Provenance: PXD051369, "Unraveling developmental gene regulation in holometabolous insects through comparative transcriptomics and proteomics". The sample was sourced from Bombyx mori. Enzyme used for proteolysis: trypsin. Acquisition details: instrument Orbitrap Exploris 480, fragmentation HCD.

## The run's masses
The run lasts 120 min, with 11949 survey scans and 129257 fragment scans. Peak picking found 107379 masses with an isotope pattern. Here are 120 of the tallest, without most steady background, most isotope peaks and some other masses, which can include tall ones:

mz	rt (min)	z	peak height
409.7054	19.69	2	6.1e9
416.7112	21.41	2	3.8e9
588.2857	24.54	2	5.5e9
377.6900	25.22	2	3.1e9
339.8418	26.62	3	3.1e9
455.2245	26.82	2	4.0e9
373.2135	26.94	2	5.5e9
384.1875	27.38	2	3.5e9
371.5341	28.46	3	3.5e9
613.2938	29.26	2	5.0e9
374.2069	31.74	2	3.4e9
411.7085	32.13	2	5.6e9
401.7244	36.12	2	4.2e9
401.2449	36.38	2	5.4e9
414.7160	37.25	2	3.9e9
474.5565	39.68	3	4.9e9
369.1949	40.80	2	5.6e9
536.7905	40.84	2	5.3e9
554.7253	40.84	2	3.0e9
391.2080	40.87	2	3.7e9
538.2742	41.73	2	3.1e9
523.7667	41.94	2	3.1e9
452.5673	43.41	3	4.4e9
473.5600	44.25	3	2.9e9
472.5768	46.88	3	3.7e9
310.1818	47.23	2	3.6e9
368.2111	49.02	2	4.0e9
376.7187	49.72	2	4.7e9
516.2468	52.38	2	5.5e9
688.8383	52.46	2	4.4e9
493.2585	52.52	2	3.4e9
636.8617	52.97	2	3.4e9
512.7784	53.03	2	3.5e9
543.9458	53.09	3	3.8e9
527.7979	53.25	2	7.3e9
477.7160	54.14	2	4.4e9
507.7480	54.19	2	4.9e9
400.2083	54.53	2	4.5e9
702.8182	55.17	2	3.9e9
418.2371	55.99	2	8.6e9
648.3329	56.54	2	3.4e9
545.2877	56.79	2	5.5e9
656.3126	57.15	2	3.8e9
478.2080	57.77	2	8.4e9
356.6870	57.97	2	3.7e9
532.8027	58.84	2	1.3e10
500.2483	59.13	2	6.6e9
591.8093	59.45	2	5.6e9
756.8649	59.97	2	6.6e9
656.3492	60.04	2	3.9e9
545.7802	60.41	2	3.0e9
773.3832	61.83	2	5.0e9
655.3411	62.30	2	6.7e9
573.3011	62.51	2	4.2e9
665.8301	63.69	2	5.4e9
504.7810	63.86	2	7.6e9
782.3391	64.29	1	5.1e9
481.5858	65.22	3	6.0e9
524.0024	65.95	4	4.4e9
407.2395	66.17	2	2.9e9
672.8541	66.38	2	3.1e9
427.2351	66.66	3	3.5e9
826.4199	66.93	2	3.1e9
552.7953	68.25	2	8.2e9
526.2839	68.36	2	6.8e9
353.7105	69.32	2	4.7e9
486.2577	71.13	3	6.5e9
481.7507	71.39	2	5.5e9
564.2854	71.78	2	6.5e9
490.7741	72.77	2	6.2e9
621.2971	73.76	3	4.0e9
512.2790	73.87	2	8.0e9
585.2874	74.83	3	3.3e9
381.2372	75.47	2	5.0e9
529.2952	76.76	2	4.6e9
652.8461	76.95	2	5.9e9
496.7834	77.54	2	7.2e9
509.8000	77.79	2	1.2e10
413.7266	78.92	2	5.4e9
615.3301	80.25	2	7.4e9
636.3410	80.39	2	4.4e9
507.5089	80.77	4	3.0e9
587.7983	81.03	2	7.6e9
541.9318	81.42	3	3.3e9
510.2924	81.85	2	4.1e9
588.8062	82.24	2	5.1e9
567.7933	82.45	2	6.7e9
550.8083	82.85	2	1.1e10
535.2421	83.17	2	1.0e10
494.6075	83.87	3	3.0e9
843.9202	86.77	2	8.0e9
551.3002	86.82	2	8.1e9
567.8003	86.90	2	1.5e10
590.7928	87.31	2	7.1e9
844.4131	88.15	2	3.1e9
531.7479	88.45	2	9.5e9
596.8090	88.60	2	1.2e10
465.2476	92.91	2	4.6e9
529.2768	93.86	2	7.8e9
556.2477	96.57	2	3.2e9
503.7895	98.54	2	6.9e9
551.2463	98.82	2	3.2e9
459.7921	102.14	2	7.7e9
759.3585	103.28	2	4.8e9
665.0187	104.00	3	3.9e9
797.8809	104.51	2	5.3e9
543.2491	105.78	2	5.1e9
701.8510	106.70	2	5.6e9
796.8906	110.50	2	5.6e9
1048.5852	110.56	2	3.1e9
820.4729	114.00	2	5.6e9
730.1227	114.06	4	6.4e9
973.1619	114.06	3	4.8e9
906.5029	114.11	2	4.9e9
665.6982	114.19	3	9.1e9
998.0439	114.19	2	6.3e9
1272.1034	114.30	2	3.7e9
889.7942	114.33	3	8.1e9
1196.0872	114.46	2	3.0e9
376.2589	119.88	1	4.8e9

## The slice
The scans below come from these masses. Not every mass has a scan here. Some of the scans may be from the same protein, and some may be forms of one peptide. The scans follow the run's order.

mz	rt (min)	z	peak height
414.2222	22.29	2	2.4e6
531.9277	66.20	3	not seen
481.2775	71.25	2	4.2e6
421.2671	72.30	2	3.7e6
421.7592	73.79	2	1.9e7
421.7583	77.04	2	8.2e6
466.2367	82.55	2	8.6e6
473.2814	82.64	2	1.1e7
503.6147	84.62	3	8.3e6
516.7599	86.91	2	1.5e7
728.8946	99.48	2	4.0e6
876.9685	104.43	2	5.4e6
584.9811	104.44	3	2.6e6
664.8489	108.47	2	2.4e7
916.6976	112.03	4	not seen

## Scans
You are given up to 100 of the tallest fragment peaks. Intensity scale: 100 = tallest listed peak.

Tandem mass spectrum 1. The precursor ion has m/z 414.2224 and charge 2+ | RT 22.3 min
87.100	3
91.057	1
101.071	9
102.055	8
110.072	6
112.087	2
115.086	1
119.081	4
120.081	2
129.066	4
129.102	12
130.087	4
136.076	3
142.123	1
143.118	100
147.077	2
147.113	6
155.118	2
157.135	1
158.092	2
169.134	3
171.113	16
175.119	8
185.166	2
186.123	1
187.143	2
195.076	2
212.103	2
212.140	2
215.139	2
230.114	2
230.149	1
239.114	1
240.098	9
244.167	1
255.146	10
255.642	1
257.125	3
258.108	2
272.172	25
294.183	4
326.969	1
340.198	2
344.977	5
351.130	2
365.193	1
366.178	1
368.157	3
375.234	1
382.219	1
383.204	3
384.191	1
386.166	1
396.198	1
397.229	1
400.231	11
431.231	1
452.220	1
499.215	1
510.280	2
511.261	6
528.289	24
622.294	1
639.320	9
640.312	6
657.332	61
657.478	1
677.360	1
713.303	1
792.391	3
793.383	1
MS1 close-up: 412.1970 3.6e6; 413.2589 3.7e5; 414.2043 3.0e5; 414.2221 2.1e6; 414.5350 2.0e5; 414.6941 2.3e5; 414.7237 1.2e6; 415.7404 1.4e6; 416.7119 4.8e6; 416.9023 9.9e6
Peptide candidates:
* GIEQQPR, confident
Source protein: Ecdysone oxidase (EO, H6AGY0)
Fragment ions:
| m/z | ion |
|---|---|
| 143.118 | a2+ |
| 657.332 | y5+ |
| 272.172 | y2+ |
| 528.289 | y4+ |
| 171.113 | b2+ |
| 400.231 | y3+ |
| 255.146 | y2-NH3+ |
| 240.098 | int. EQ-H2O |
| 639.320 | y5-H2O+ |
| 101.071 | imm. Q |
| 102.055 | imm. E |
| 175.119 | y1+ |
| 640.312 | y5-NH3+ |
| 511.261 | y4-NH3+ |
| 383.204 | y3-NH3+ |
| 368.157 | int. EQQ-H2O |
| 257.125 | int. QQ |
| 158.092 | y1-NH3+ |
| 230.114 | int. EQ-CO |
| 112.087 | imm. R-NH3 |
| 258.108 | int. EQ |
| 510.280 | y4-H2O+ |
| 382.219 | y3-H2O+ |
| 386.166 | int. EQQ |

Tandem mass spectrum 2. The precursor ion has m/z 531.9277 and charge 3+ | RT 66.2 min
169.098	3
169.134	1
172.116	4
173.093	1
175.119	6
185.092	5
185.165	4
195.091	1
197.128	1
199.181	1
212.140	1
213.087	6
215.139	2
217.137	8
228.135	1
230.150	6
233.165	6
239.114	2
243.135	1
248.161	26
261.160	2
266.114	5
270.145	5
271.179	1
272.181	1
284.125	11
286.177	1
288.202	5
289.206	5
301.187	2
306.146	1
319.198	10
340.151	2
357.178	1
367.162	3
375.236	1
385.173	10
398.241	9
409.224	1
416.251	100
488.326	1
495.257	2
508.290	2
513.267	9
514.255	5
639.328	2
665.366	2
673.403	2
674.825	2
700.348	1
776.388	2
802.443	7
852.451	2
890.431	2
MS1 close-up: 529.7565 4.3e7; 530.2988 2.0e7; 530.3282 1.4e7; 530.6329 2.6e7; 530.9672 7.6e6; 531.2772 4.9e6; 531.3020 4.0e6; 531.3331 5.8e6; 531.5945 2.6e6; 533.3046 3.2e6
Peptide candidates:
* MLGGSGSLNHMVYAR isolated at M+1, fairly confident
Source protein: Ecdysone oxidase (EO, H6AGY0)
Fragment ions:
| m/z | ion |
|---|---|
| 217.137 | a2+ |
| 175.119 | y1+ |
| 639.328 | y5+ |
| 890.431 | y7+ |
| 776.388 | y6+ |
| 674.825 | y13++ |
| 508.290 | y4+ |
| 409.224 | y3+ |

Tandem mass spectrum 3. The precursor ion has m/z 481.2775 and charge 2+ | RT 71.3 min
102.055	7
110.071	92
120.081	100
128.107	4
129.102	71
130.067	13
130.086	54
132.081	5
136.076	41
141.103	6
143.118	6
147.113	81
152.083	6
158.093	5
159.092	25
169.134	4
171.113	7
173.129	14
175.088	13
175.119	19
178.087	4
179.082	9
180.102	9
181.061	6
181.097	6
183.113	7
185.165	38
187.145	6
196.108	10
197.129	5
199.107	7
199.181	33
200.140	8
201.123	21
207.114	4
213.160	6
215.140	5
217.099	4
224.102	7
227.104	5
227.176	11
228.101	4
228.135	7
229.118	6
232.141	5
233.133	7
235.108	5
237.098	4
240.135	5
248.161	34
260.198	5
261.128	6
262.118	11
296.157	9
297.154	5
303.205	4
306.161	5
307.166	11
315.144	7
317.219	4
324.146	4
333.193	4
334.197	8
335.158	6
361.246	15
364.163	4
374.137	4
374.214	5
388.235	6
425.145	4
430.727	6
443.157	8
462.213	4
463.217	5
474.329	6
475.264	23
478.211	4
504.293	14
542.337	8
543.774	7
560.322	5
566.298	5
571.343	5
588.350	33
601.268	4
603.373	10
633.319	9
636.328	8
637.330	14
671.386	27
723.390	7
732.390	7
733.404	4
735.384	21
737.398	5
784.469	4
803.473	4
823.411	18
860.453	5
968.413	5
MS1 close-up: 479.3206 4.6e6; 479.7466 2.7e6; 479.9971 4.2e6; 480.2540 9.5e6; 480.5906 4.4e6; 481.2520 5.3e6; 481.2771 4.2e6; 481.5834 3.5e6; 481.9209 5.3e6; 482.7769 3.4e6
Peptide candidates:
* LLM(+15.99)LSGVGR, fairly confident
Source protein: Ecdysone oxidase (EO, H6AGY0)
Fragment ions:
| m/z | ion |
|---|---|
| 199.181 | a2+ |
| 588.350 | y6+ |
| 671.386 | y7-CH4SO+ |
| 475.264 | y5+ |
| 735.384 | y7+ |
| 175.119 | y1+ |
| 227.176 | b2+ |
| 388.235 | y4+ |
| 374.214 | b3+ |
| 158.093 | y1-NH3+ |
| 232.141 | y2+ |
| 784.469 | y8-CH4SO+ |

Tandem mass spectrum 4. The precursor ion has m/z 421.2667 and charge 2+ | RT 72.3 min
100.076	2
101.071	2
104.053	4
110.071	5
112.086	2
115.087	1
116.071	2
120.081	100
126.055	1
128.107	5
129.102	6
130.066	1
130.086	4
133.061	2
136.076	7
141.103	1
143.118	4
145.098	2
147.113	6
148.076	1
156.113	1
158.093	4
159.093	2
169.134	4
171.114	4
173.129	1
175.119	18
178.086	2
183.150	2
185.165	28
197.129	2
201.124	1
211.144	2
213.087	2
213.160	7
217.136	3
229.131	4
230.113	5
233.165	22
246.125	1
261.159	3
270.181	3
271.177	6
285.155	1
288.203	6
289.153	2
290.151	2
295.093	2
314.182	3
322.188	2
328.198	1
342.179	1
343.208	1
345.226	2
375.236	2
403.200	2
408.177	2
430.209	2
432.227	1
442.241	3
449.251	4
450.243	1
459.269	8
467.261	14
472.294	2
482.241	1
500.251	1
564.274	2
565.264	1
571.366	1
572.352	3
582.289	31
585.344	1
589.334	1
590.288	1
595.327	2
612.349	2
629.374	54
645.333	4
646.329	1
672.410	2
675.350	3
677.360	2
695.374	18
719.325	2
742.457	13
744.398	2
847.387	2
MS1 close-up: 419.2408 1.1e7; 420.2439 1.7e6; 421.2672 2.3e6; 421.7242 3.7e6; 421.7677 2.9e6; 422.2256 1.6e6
Peptide candidates:
* VLGINGLR, confident
Source protein: Ecdysone oxidase (EO, H6AGY0)
Fragment ions:
| m/z | ion |
|---|---|
| 629.374 | y6+ |
| 185.165 | a2+ |
| 175.119 | y1+ |
| 742.457 | y7+ |
| 459.269 | y4+ |
| 213.160 | b2+ |
| 271.177 | y2-NH3+ |
| 288.203 | y2+ |
| 158.093 | y1-NH3+ |
| 572.352 | y5+ |
| 442.241 | y4-NH3+ |
| 270.181 | b3+ |
| 612.349 | y6-NH3+ |
| 112.086 | imm. R-NH3 |
| 345.226 | y3+ |
| 328.198 | y3-NH3+ |
| 285.155 | int. GIN |
| 342.179 | int. GING |

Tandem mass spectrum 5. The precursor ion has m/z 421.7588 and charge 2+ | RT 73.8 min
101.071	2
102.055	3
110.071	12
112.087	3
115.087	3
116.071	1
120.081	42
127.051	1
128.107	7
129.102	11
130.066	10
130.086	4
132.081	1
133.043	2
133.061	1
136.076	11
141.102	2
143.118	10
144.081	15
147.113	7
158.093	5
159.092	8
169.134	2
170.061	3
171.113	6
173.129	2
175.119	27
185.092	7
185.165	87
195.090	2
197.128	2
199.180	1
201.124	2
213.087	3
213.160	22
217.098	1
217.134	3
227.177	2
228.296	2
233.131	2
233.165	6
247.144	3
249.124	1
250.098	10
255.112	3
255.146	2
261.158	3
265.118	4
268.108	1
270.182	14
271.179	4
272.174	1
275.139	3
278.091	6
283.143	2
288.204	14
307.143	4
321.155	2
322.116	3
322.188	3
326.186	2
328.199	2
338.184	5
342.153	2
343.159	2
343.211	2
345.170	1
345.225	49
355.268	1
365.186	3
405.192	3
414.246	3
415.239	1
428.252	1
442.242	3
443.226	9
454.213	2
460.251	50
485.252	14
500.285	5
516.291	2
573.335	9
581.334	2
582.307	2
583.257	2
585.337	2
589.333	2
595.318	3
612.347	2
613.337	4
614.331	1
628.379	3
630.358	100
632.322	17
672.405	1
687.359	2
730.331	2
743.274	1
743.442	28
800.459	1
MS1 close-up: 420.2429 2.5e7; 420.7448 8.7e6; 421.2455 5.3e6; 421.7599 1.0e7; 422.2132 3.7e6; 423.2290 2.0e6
Compared with scan 4, this peptide measures about 0.98 Da heavier. The peaks in common include scan 4's b2+, b3+, y1+, y2+ and y3+. Shifted by that mass: scan 4's y4+ to 460.251, y5+ to 573.335, y6+ to 630.358, y7+ to 743.442.
Peptide candidates:
* VLGIN(+0.98)GLR, confident
Source protein: Ecdysone oxidase (EO, H6AGY0)
Fragment ions:
| m/z | ion |
|---|---|
| 630.358 | y6+ |
| 185.165 | a2+ |
| 460.251 | y4+ |
| 345.225 | y3+ |
| 743.442 | y7+ |
| 175.119 | y1+ |
| 213.160 | b2+ |
| 288.204 | y2+ |
| 270.182 | b3+ |
| 143.118 | int. LG-CO |
| 443.226 | y4-NH3+ |
| 573.335 | y5+ |
| 171.113 | int. LG |
| 158.093 | y1-NH3+ |
| 613.337 | y6-NH3+ |
| 271.179 | y2-NH3+ |
| 442.242 | y4-H2O+ |
| 112.087 | imm. R-NH3 |
| 328.199 | y3-NH3+ |
| 343.159 | int. GIN(+0.98)G |

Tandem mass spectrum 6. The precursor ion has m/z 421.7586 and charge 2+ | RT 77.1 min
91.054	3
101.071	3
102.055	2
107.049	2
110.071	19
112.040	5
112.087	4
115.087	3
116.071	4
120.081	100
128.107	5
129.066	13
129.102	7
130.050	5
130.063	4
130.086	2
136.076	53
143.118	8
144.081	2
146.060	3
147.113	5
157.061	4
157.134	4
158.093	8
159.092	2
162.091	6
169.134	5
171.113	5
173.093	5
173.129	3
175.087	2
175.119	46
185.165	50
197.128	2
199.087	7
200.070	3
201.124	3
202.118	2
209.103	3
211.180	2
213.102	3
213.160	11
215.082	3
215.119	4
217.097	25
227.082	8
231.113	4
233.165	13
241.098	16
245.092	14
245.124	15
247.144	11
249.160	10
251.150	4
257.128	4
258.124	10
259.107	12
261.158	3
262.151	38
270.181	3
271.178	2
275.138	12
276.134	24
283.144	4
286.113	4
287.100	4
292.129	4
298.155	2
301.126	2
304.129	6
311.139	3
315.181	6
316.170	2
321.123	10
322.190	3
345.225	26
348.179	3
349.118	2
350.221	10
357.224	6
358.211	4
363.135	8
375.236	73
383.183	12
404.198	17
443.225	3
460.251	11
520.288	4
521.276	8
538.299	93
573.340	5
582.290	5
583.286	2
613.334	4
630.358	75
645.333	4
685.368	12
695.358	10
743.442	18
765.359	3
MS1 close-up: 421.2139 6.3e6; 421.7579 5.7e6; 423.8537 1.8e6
The same precursor as scan 5, but 3 min later. The peaks in common include that scan's b2+, b3+, y1+, y3+, y4+, y5+, y6+ and y7+.
Peptide candidates:
* VLGIN(+0.98)GLR, confident
Source protein: Ecdysone oxidase (EO, H6AGY0)
Fragment ions:
| m/z | ion |
|---|---|
| 630.358 | y6+ |
| 185.165 | a2+ |
| 175.119 | y1+ |
| 345.225 | y3+ |
| 743.442 | y7+ |
| 213.160 | b2+ |
| 460.251 | y4+ |
| 158.093 | y1-NH3+ |
| 573.340 | y5+ |
| 112.087 | imm. R-NH3 |
| 613.334 | y6-NH3+ |
| 443.225 | y4-NH3+ |
| 270.181 | b3+ |
| 271.178 | y2-NH3+ |

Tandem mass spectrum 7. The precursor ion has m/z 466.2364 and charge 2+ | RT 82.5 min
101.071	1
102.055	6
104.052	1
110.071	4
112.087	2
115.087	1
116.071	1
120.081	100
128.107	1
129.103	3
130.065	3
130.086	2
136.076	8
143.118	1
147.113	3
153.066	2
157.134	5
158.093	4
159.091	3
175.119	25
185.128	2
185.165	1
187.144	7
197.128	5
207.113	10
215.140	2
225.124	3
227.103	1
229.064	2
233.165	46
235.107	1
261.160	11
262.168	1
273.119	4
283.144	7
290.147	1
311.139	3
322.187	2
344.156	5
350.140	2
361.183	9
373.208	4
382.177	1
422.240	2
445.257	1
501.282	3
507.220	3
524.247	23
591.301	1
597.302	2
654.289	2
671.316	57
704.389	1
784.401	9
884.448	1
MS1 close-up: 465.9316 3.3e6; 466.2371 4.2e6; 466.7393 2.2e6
Peptide candidates:
* FLFYADR, confident
Source protein: Ecdysone oxidase (EO, H6AGY0)
Fragment ions:
| m/z | ion |
|---|---|
| 120.081 | imm. F |
| 671.316 | y5+ |
| 233.165 | a2+ |
| 175.119 | y1+ |
| 524.247 | y4+ |
| 261.160 | b2+ |
| 207.113 | int. YA-CO |
| 361.183 | y3+ |
| 784.401 | y6+ |
| 136.076 | imm. Y |
| 283.144 | int. FY-CO |
| 344.156 | y3-NH3+ |
| 158.093 | y1-NH3+ |
| 273.119 | y2-NH3+ |
| 311.139 | int. FY |
| 507.220 | y4-NH3+ |
| 654.289 | y5-NH3+ |
| 112.087 | imm. R-NH3 |
| 290.147 | y2+ |
| 382.177 | int. FYA |
| 235.107 | int. YA |

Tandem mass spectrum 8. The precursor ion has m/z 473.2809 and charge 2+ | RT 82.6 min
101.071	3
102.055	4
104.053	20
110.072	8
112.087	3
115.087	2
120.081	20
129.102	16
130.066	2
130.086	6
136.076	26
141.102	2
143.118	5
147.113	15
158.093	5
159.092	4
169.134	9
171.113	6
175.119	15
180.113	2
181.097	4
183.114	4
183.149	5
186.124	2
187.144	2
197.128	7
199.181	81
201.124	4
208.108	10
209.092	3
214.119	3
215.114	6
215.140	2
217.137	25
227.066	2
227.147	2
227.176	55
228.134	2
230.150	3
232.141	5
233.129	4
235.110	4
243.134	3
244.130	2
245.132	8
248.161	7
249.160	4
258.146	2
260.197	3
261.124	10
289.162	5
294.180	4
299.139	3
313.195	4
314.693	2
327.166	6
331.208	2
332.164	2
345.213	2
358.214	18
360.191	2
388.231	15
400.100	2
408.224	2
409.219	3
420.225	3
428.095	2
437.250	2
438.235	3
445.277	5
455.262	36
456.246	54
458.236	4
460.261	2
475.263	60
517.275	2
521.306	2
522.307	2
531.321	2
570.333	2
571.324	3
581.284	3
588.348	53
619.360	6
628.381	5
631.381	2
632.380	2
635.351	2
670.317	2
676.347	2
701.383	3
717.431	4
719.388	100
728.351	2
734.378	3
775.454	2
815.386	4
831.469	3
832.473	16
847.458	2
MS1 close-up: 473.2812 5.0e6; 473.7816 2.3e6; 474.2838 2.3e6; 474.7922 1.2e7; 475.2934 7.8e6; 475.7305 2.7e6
Against scan 3, the neutral mass is about 15.99 Da lighter. Recurring here: that scan's b2+, y1+, y2+, y4+, y5+ and y6+. Moved by the same mass: that scan's b3+ to 358.214, y7+ to 719.388.
Peptide candidates:
* LLMLSGVGR, confident
Source protein: Ecdysone oxidase (EO, H6AGY0)
Fragment ions:
| m/z | ion |
|---|---|
| 719.388 | y7+ |
| 199.181 | a2+ |
| 475.263 | y5+ |
| 227.176 | b2+ |
| 588.348 | y6+ |
| 217.137 | int. LM-CO |
| 104.053 | imm. M |
| 358.214 | b3+ |
| 832.473 | y8+ |
| 388.231 | y4+ |
| 175.119 | y1+ |
| 245.132 | int. LM |
| 215.114 | y2-NH3+ |
| 232.141 | y2+ |
| 158.093 | y1-NH3+ |
| 201.124 | int. LS |
| 183.114 | int. LS-H2O |
| 458.236 | y5-NH3+ |
| 112.087 | imm. R-NH3 |
| 701.383 | y7-H2O+ |
| 214.119 | int. GVG |
| 571.324 | y6-NH3+ |
| 570.333 | y6-H2O+ |
| 332.164 | int. MLS |
| 244.130 | int. SGV |
| 331.208 | y3+ |
| 258.146 | int. LSG |
| 408.224 | y8-NH3++ |

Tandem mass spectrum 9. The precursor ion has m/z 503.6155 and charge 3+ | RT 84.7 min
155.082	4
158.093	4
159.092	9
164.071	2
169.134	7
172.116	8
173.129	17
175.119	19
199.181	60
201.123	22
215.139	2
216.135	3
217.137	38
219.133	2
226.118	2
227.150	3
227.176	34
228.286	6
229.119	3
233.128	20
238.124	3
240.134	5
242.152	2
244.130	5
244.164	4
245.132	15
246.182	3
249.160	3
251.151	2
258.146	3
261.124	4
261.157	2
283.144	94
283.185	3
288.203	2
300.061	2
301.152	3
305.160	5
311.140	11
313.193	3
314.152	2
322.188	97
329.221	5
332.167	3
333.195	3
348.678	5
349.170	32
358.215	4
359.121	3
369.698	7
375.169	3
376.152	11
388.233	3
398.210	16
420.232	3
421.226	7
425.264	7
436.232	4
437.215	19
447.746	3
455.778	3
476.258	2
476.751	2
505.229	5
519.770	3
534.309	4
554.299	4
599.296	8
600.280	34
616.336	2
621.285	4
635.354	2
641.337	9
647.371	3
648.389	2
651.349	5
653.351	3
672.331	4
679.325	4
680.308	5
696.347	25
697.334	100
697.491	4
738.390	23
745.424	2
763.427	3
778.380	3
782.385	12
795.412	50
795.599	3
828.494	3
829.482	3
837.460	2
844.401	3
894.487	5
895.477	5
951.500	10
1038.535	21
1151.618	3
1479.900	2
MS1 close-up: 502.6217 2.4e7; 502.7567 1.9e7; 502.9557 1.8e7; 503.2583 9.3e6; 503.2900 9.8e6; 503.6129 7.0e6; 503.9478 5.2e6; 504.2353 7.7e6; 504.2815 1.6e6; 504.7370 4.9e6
Peptide candidates:
* LLMLSGVGPSEHLR, confident
Source protein: a variant or close relative of Ecdysone oxidase (EO, H6AGY0)
Fragment ions:
| m/z | ion |
|---|---|
| 199.181 | a2+ |
| 795.412 | y7+ |
| 227.176 | b2+ |
| 738.390 | y6+ |
| 1038.535 | y10+ |
| 175.119 | y1+ |
| 398.210 | y7++ |
| 951.500 | y9+ |
| 641.337 | y5+ |
| 425.264 | y3+ |
| 369.698 | y6++ |
| 240.134 | int. LSG-H2O |
| 894.487 | y8+ |
| 244.130 | int. SGV |
| 158.093 | y1-NH3+ |
| 358.215 | b3+ |
| 554.299 | y4+ |
| 258.146 | int. LSG |
| 447.746 | y8++ |
| 519.770 | y10++ |
| 778.380 | y7-NH3+ |
| 1151.618 | y11+ |
| 301.152 | int. SGVG |
| 288.203 | y2+ |
| 476.258 | y9++ |
| 226.118 | int. SGV-H2O |

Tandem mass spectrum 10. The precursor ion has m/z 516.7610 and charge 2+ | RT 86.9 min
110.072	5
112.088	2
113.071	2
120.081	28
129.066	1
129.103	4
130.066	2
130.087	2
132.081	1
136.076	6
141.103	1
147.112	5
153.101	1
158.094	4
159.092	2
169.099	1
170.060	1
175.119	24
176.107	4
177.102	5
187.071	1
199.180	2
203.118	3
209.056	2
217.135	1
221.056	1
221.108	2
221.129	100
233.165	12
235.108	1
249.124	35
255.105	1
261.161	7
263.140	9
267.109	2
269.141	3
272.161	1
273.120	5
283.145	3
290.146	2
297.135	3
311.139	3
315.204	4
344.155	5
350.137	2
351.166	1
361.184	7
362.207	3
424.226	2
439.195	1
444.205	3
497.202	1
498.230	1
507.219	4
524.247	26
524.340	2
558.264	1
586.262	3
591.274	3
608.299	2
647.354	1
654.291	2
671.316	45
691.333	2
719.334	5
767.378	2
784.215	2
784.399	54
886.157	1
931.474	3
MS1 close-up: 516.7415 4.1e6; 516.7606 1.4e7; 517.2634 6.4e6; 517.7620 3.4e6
Compared with scan 7, the neutral mass is about 101.05 Da heavier. Shared peaks include that scan's y1+, y2+, y3+, y4+, y5+ and y6+. Moved by the same mass: scan 7's b2+ to 362.207 (b3+ here).
Peptide candidates:
* TFLFYADR, confident
Source protein: Ecdysone oxidase (EO, H6AGY0)
Fragment ions:
| m/z | ion |
|---|---|
| 221.129 | a2+ |
| 784.399 | y6+ |
| 671.316 | y5+ |
| 249.124 | b2+ |
| 120.081 | imm. F |
| 524.247 | y4+ |
| 175.119 | y1+ |
| 233.165 | int. FL-CO |
| 361.184 | y3+ |
| 261.161 | int. FL |
| 136.076 | imm. Y |
| 344.155 | y3-NH3+ |
| 273.120 | y2-NH3+ |
| 158.094 | y1-NH3+ |
| 507.219 | y4-NH3+ |
| 283.145 | int. FY-CO |
| 362.207 | b3+ |
| 311.139 | int. FY |
| 931.474 | y7+ |
| 767.378 | y6-NH3+ |
| 290.146 | y2+ |
| 424.226 | int. LFY |
| 654.291 | y5-NH3+ |
| 350.137 | int. YAD |
| 112.088 | imm. R-NH3 |
| 187.071 | int. AD |
| 497.202 | int. FYAD |
| 235.108 | int. YA |

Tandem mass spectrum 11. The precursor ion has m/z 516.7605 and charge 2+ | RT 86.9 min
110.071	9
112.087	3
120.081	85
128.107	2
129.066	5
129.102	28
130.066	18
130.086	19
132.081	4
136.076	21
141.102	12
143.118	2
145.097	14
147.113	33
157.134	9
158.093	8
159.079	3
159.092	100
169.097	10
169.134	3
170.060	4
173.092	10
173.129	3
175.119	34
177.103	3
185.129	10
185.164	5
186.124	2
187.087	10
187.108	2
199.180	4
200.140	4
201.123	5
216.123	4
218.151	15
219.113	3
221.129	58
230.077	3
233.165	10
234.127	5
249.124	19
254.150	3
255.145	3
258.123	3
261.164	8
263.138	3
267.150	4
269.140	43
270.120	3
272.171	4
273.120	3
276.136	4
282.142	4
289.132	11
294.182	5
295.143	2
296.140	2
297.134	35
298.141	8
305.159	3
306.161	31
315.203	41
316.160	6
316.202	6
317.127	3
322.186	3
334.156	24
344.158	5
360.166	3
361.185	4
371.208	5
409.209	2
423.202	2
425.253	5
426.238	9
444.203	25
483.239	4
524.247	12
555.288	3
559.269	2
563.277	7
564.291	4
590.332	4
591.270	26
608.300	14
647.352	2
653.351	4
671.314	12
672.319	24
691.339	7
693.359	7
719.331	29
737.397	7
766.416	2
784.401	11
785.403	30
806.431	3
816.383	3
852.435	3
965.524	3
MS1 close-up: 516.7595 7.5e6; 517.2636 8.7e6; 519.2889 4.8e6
The same precursor as scan 10 and at about the same time. Shared peaks include scan 10's b2+, y1+, y3+, y4+, y5+ and y6+.
Peptide candidates:
* TFLFYADR, confident
Source protein: Ecdysone oxidase (EO, H6AGY0)
Fragment ions:
| m/z | ion |
|---|---|
| 120.081 | imm. F |
| 221.129 | a2+ |
| 175.119 | y1+ |
| 136.076 | imm. Y |
| 249.124 | b2+ |
| 671.314 | y5+ |
| 524.247 | y4+ |
| 784.401 | y6+ |
| 158.093 | y1-NH3+ |
| 344.158 | y3-NH3+ |
| 361.185 | y3+ |
| 112.087 | imm. R-NH3 |
| 273.120 | y2-NH3+ |

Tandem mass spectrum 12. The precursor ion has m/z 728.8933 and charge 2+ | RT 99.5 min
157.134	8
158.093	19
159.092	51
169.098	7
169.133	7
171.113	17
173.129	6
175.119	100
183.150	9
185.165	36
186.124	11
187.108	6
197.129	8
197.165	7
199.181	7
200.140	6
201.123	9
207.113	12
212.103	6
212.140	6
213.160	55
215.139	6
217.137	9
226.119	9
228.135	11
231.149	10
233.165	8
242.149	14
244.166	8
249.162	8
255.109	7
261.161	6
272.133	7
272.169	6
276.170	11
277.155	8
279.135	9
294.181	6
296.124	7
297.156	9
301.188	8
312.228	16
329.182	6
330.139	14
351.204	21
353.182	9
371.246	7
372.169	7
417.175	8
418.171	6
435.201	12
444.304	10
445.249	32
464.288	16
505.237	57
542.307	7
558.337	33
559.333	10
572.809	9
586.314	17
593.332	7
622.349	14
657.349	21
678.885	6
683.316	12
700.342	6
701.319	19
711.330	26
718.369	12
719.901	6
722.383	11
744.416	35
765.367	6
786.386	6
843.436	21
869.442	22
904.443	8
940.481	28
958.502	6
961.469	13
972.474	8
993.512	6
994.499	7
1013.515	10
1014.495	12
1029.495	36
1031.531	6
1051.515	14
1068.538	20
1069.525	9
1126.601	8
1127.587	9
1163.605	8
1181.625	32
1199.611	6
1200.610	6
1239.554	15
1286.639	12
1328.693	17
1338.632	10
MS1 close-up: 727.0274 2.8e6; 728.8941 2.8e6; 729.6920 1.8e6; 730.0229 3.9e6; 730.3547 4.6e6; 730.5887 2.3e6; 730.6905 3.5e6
Peptide candidates:
* KFLQAFEELGFK, confident
Source protein: Ecdysone oxidase (EO, H6AGY0)
Fragment ions:
| m/z | ion |
|---|---|
| 1181.625 | y10+ |
| 940.481 | y8+ |
| 869.442 | y7+ |
| 351.204 | y3+ |
| 1068.538 | y9+ |
| 1328.693 | y11+ |
| 464.288 | y4+ |
| 1051.515 | y9-NH3+ |
| 276.170 | b2+ |
| 277.155 | y2-NH3+ |
| 1163.605 | b10+ |
| 593.332 | y5+ |
| 371.246 | b3-H2O+ |
| 993.512 | b8+ |
| 294.181 | y2+ |

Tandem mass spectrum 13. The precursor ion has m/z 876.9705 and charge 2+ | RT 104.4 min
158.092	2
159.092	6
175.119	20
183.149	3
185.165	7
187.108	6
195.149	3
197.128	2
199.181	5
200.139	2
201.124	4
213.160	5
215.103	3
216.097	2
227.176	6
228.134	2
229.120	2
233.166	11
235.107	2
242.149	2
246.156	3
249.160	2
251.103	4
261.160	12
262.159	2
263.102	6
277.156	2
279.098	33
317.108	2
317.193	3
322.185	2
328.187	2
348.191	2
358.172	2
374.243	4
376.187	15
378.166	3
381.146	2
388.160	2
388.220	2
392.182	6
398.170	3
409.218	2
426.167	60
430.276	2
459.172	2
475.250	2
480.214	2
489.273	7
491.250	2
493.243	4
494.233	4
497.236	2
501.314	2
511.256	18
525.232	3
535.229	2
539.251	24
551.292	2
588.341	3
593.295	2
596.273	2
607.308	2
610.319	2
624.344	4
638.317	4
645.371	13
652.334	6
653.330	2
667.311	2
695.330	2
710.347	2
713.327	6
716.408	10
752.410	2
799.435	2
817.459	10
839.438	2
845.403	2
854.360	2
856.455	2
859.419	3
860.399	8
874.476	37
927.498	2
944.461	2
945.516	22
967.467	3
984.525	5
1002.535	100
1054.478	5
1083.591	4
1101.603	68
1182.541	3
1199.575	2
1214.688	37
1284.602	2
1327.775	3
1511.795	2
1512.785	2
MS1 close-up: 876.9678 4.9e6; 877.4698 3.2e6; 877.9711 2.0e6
Peptide candidates:
* YDFIIVGAGTAGSALAAR, confident
Source protein: Ecdysone oxidase (EO, H6AGY0)
Fragment ions:
| m/z | ion |
|---|---|
| 1002.535 | y12+ |
| 1101.603 | y13+ |
| 426.167 | b3+ |
| 874.476 | y10+ |
| 1214.688 | y14+ |
| 279.098 | b2+ |
| 539.251 | b4+ |
| 945.516 | y11+ |
| 175.119 | y1+ |
| 511.256 | a4+ |
| 376.187 | int. DFI |
| 645.371 | y7+ |
| 261.160 | int. FI |
| 233.166 | int. FI-CO |
| 716.408 | y8+ |
| 817.459 | y9+ |
| 489.273 | int. DFII |
| 185.165 | int. IV-CO |
| 652.334 | b5+ |
| 263.102 | int. DF |
| 227.176 | int. II |
| 199.181 | int. II-CO |
| 213.160 | int. IV |
| 984.525 | y12-H2O+ |
| 624.344 | a5+ |
| 374.243 | int. FII |
| 251.103 | a2+ |
| 1083.591 | y13-H2O+ |
| 317.193 | y3+ |
| 588.341 | y6+ |
| 398.170 | a3+ |
| 1327.775 | y15+ |
| 246.156 | y2+ |
| 235.107 | int. DF-CO |
| 501.314 | y5+ |
| 856.455 | y10-H2O+ |
| 158.092 | y1-NH3+ |
| 216.097 | int. AGS |
| 799.435 | y9-H2O+ |
| 228.134 | int. VGA |
| 430.276 | y4+ |
| 927.498 | y11-H2O+ |

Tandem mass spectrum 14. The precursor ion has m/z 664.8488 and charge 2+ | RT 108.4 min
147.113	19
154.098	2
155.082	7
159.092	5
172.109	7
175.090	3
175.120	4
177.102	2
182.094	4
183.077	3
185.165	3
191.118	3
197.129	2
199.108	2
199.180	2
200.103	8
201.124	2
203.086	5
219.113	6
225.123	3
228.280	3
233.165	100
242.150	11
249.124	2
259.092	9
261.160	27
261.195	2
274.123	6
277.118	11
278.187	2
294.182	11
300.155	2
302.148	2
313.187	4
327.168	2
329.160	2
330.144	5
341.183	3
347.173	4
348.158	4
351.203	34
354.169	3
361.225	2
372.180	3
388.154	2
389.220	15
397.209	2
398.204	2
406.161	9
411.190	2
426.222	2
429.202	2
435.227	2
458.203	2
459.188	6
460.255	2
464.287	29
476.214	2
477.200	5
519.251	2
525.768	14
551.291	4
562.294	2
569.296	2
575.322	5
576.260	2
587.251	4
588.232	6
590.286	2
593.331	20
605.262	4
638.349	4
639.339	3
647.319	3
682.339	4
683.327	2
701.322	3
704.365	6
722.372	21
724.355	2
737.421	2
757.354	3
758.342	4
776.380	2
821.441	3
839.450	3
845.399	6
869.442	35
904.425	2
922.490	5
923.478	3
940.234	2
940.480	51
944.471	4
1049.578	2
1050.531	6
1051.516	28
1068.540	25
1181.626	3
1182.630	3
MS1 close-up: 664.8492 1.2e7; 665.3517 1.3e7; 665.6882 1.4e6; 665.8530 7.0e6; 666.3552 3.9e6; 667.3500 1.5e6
Compared with scan 12, the neutral mass is about 128.09 Da lighter. Shared peaks include that scan's y2+, y3+, y4+, y5+, y7+, y8+, y9+ and y10+.
Peptide candidates:
* FLQAFEELGFK, confident
Source protein: Ecdysone oxidase (EO, H6AGY0)
Fragment ions:
| m/z | ion |
|---|---|
| 233.165 | a2+ |
| 940.480 | y8+ |
| 869.442 | y7+ |
| 351.203 | y3+ |
| 464.287 | y4+ |
| 1051.516 | y9-NH3+ |
| 261.160 | b2+ |
| 1068.540 | y9+ |
| 722.372 | y6+ |
| 593.331 | y5+ |
| 147.113 | y1+ |
| 389.220 | b3+ |
| 525.768 | y9-H2O++ |
| 294.182 | y2+ |
| 242.150 | int. LQ |
| 277.118 | int. FE |
| 406.161 | int. FEE |
| 259.092 | int. EE |
| 200.103 | int. QA |
| 172.109 | int. QA-CO |
| 1050.531 | y9-H2O+ |
| 219.113 | int. AF |
| 704.365 | y6-H2O+ |
| 575.322 | y5-H2O+ |
| 477.200 | int. AFEE |
| 330.144 | int. AFE-H2O |
| 347.173 | int. QAF |
| 313.187 | int. LQA |
| 348.158 | int. AFE |
| 1182.630 | y10+ isotope |
| 1181.626 | y10+ |
| 372.180 | int. EEL |
| 191.118 | int. AF-CO |
| 354.169 | int. EEL-H2O |
| 460.255 | b4+ |
| 249.124 | int. FE-CO |
| 300.155 | int. ELG |
| 388.154 | int. FEE-H2O |
| 476.214 | int. QAFE |
| 429.202 | int. EELG |
| 426.222 | y7-H2O++ |
| 435.227 | y7++ |
| 361.225 | a3+ |

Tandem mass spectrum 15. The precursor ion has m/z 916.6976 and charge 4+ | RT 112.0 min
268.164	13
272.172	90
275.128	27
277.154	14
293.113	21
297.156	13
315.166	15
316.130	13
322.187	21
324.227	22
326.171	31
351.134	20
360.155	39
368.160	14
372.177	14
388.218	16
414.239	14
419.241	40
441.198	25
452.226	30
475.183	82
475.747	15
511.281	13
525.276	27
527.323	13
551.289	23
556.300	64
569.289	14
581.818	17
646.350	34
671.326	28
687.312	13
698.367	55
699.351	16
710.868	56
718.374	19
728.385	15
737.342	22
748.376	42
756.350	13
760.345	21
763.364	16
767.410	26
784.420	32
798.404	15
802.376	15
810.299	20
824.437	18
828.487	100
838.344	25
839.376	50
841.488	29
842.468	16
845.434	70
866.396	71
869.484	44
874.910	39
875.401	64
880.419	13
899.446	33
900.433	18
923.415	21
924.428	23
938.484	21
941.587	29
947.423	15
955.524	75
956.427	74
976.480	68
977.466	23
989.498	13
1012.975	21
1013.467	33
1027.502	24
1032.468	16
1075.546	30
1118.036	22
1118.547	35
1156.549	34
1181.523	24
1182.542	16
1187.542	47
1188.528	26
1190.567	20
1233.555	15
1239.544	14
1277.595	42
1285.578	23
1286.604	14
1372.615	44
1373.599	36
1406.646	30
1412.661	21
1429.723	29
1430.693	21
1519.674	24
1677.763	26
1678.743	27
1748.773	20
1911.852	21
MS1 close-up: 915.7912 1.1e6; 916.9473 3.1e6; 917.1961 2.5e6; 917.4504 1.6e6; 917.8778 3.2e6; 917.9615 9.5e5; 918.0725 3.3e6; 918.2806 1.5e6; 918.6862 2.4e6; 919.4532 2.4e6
Peptide candidates:
* GKVELNSINPFDDPLIYAGTFSEEQDLDHFPR, confident
Source protein: Ecdysone oxidase (EO, H6AGY0)
Fragment ions:
| m/z | ion |
|---|---|
| 272.172 | y2+ |
| 475.183 | int. PFDD |
| 955.524 | b9+ |
| 956.427 | y16++ |
| 866.396 | y15-NH3++ |
| 556.300 | y4+ |
| 839.376 | y14++ |
| 1372.615 | y11+ |
| 419.241 | y3+ |
| 874.910 | y15++ |
| 360.155 | int. PFD |
| 1118.547 | y19++ isotope |
| 1156.549 | y9+ |
| 899.446 | y7+ |
| 784.420 | y6+ |
| 326.171 | int. DPL |
| 1429.723 | b13+ |
| 841.488 | b8+ |
| 671.326 | y5+ |
| 1677.763 | y14+ |
| 441.198 | int. DDPL |
| 1027.502 | y8+ |
| 1519.674 | y12+ |
| 1285.578 | y10+ |
| 324.227 | int. PLI |
| 1118.036 | y19++ |
| 1012.975 | y17++ |
| 760.345 | y12++ |
| 1412.661 | b13-NH3+ |
| 938.484 | b9-NH3+ |
| 1911.852 | y16+ |
| 1748.773 | y15+ |
| 824.437 | b8-NH3+ |
| 728.385 | b7+ |
| 947.423 | y16-H2O++ |
| 315.166 | int. LNS |
| 414.239 | b4+ |
| 268.164 | b3-NH3+ |
| 527.323 | b5+ |
| 297.156 | int. LNS-H2O |
Likely interfering peptide: HHWYLEPSMYESDVMFFVYNR, charge 3, m/z 917.41; its peaks: b2+ 275.128, y3+ 452.226, y5+ 698.367, y6+ 845.434, y7+ 976.480, y8+ 1075.546, b9+ 1181.523, y9+ 1190.567, y10+ 1277.595, y11+ 1406.646

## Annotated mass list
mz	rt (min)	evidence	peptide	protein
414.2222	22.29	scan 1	GIEQQPR	EO
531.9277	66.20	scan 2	MLGGSGSLNHMVYAR isolated at M+1	EO
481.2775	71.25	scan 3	LLM(+15.99)LSGVGR	EO
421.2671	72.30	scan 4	VLGINGLR	EO
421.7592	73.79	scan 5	VLGIN(+0.98)GLR	EO
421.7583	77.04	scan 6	VLGIN(+0.98)GLR	EO
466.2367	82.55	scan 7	FLFYADR	EO
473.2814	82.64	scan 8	LLMLSGVGR	EO
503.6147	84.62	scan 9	LLMLSGVGPSEHLR	a variant or close relative of EO
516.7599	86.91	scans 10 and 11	TFLFYADR	EO
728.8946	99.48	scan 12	KFLQAFEELGFK	EO
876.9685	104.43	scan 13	YDFIIVGAGTAGSALAAR	EO
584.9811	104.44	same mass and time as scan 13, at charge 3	YDFIIVGAGTAGSALAAR	EO
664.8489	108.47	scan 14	FLQAFEELGFK	EO
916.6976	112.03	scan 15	GKVELNSINPFDDPLIYAGTFSEEQDLDHFPR	EO

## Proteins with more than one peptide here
- Scans 1, 2, 3, 4, 5, 6, 7, 8, 9, 10, 11, 12, 13, 14 and 15: 11 peptides of Ecdysone oxidase (EO, H6AGY0) or of its close relatives.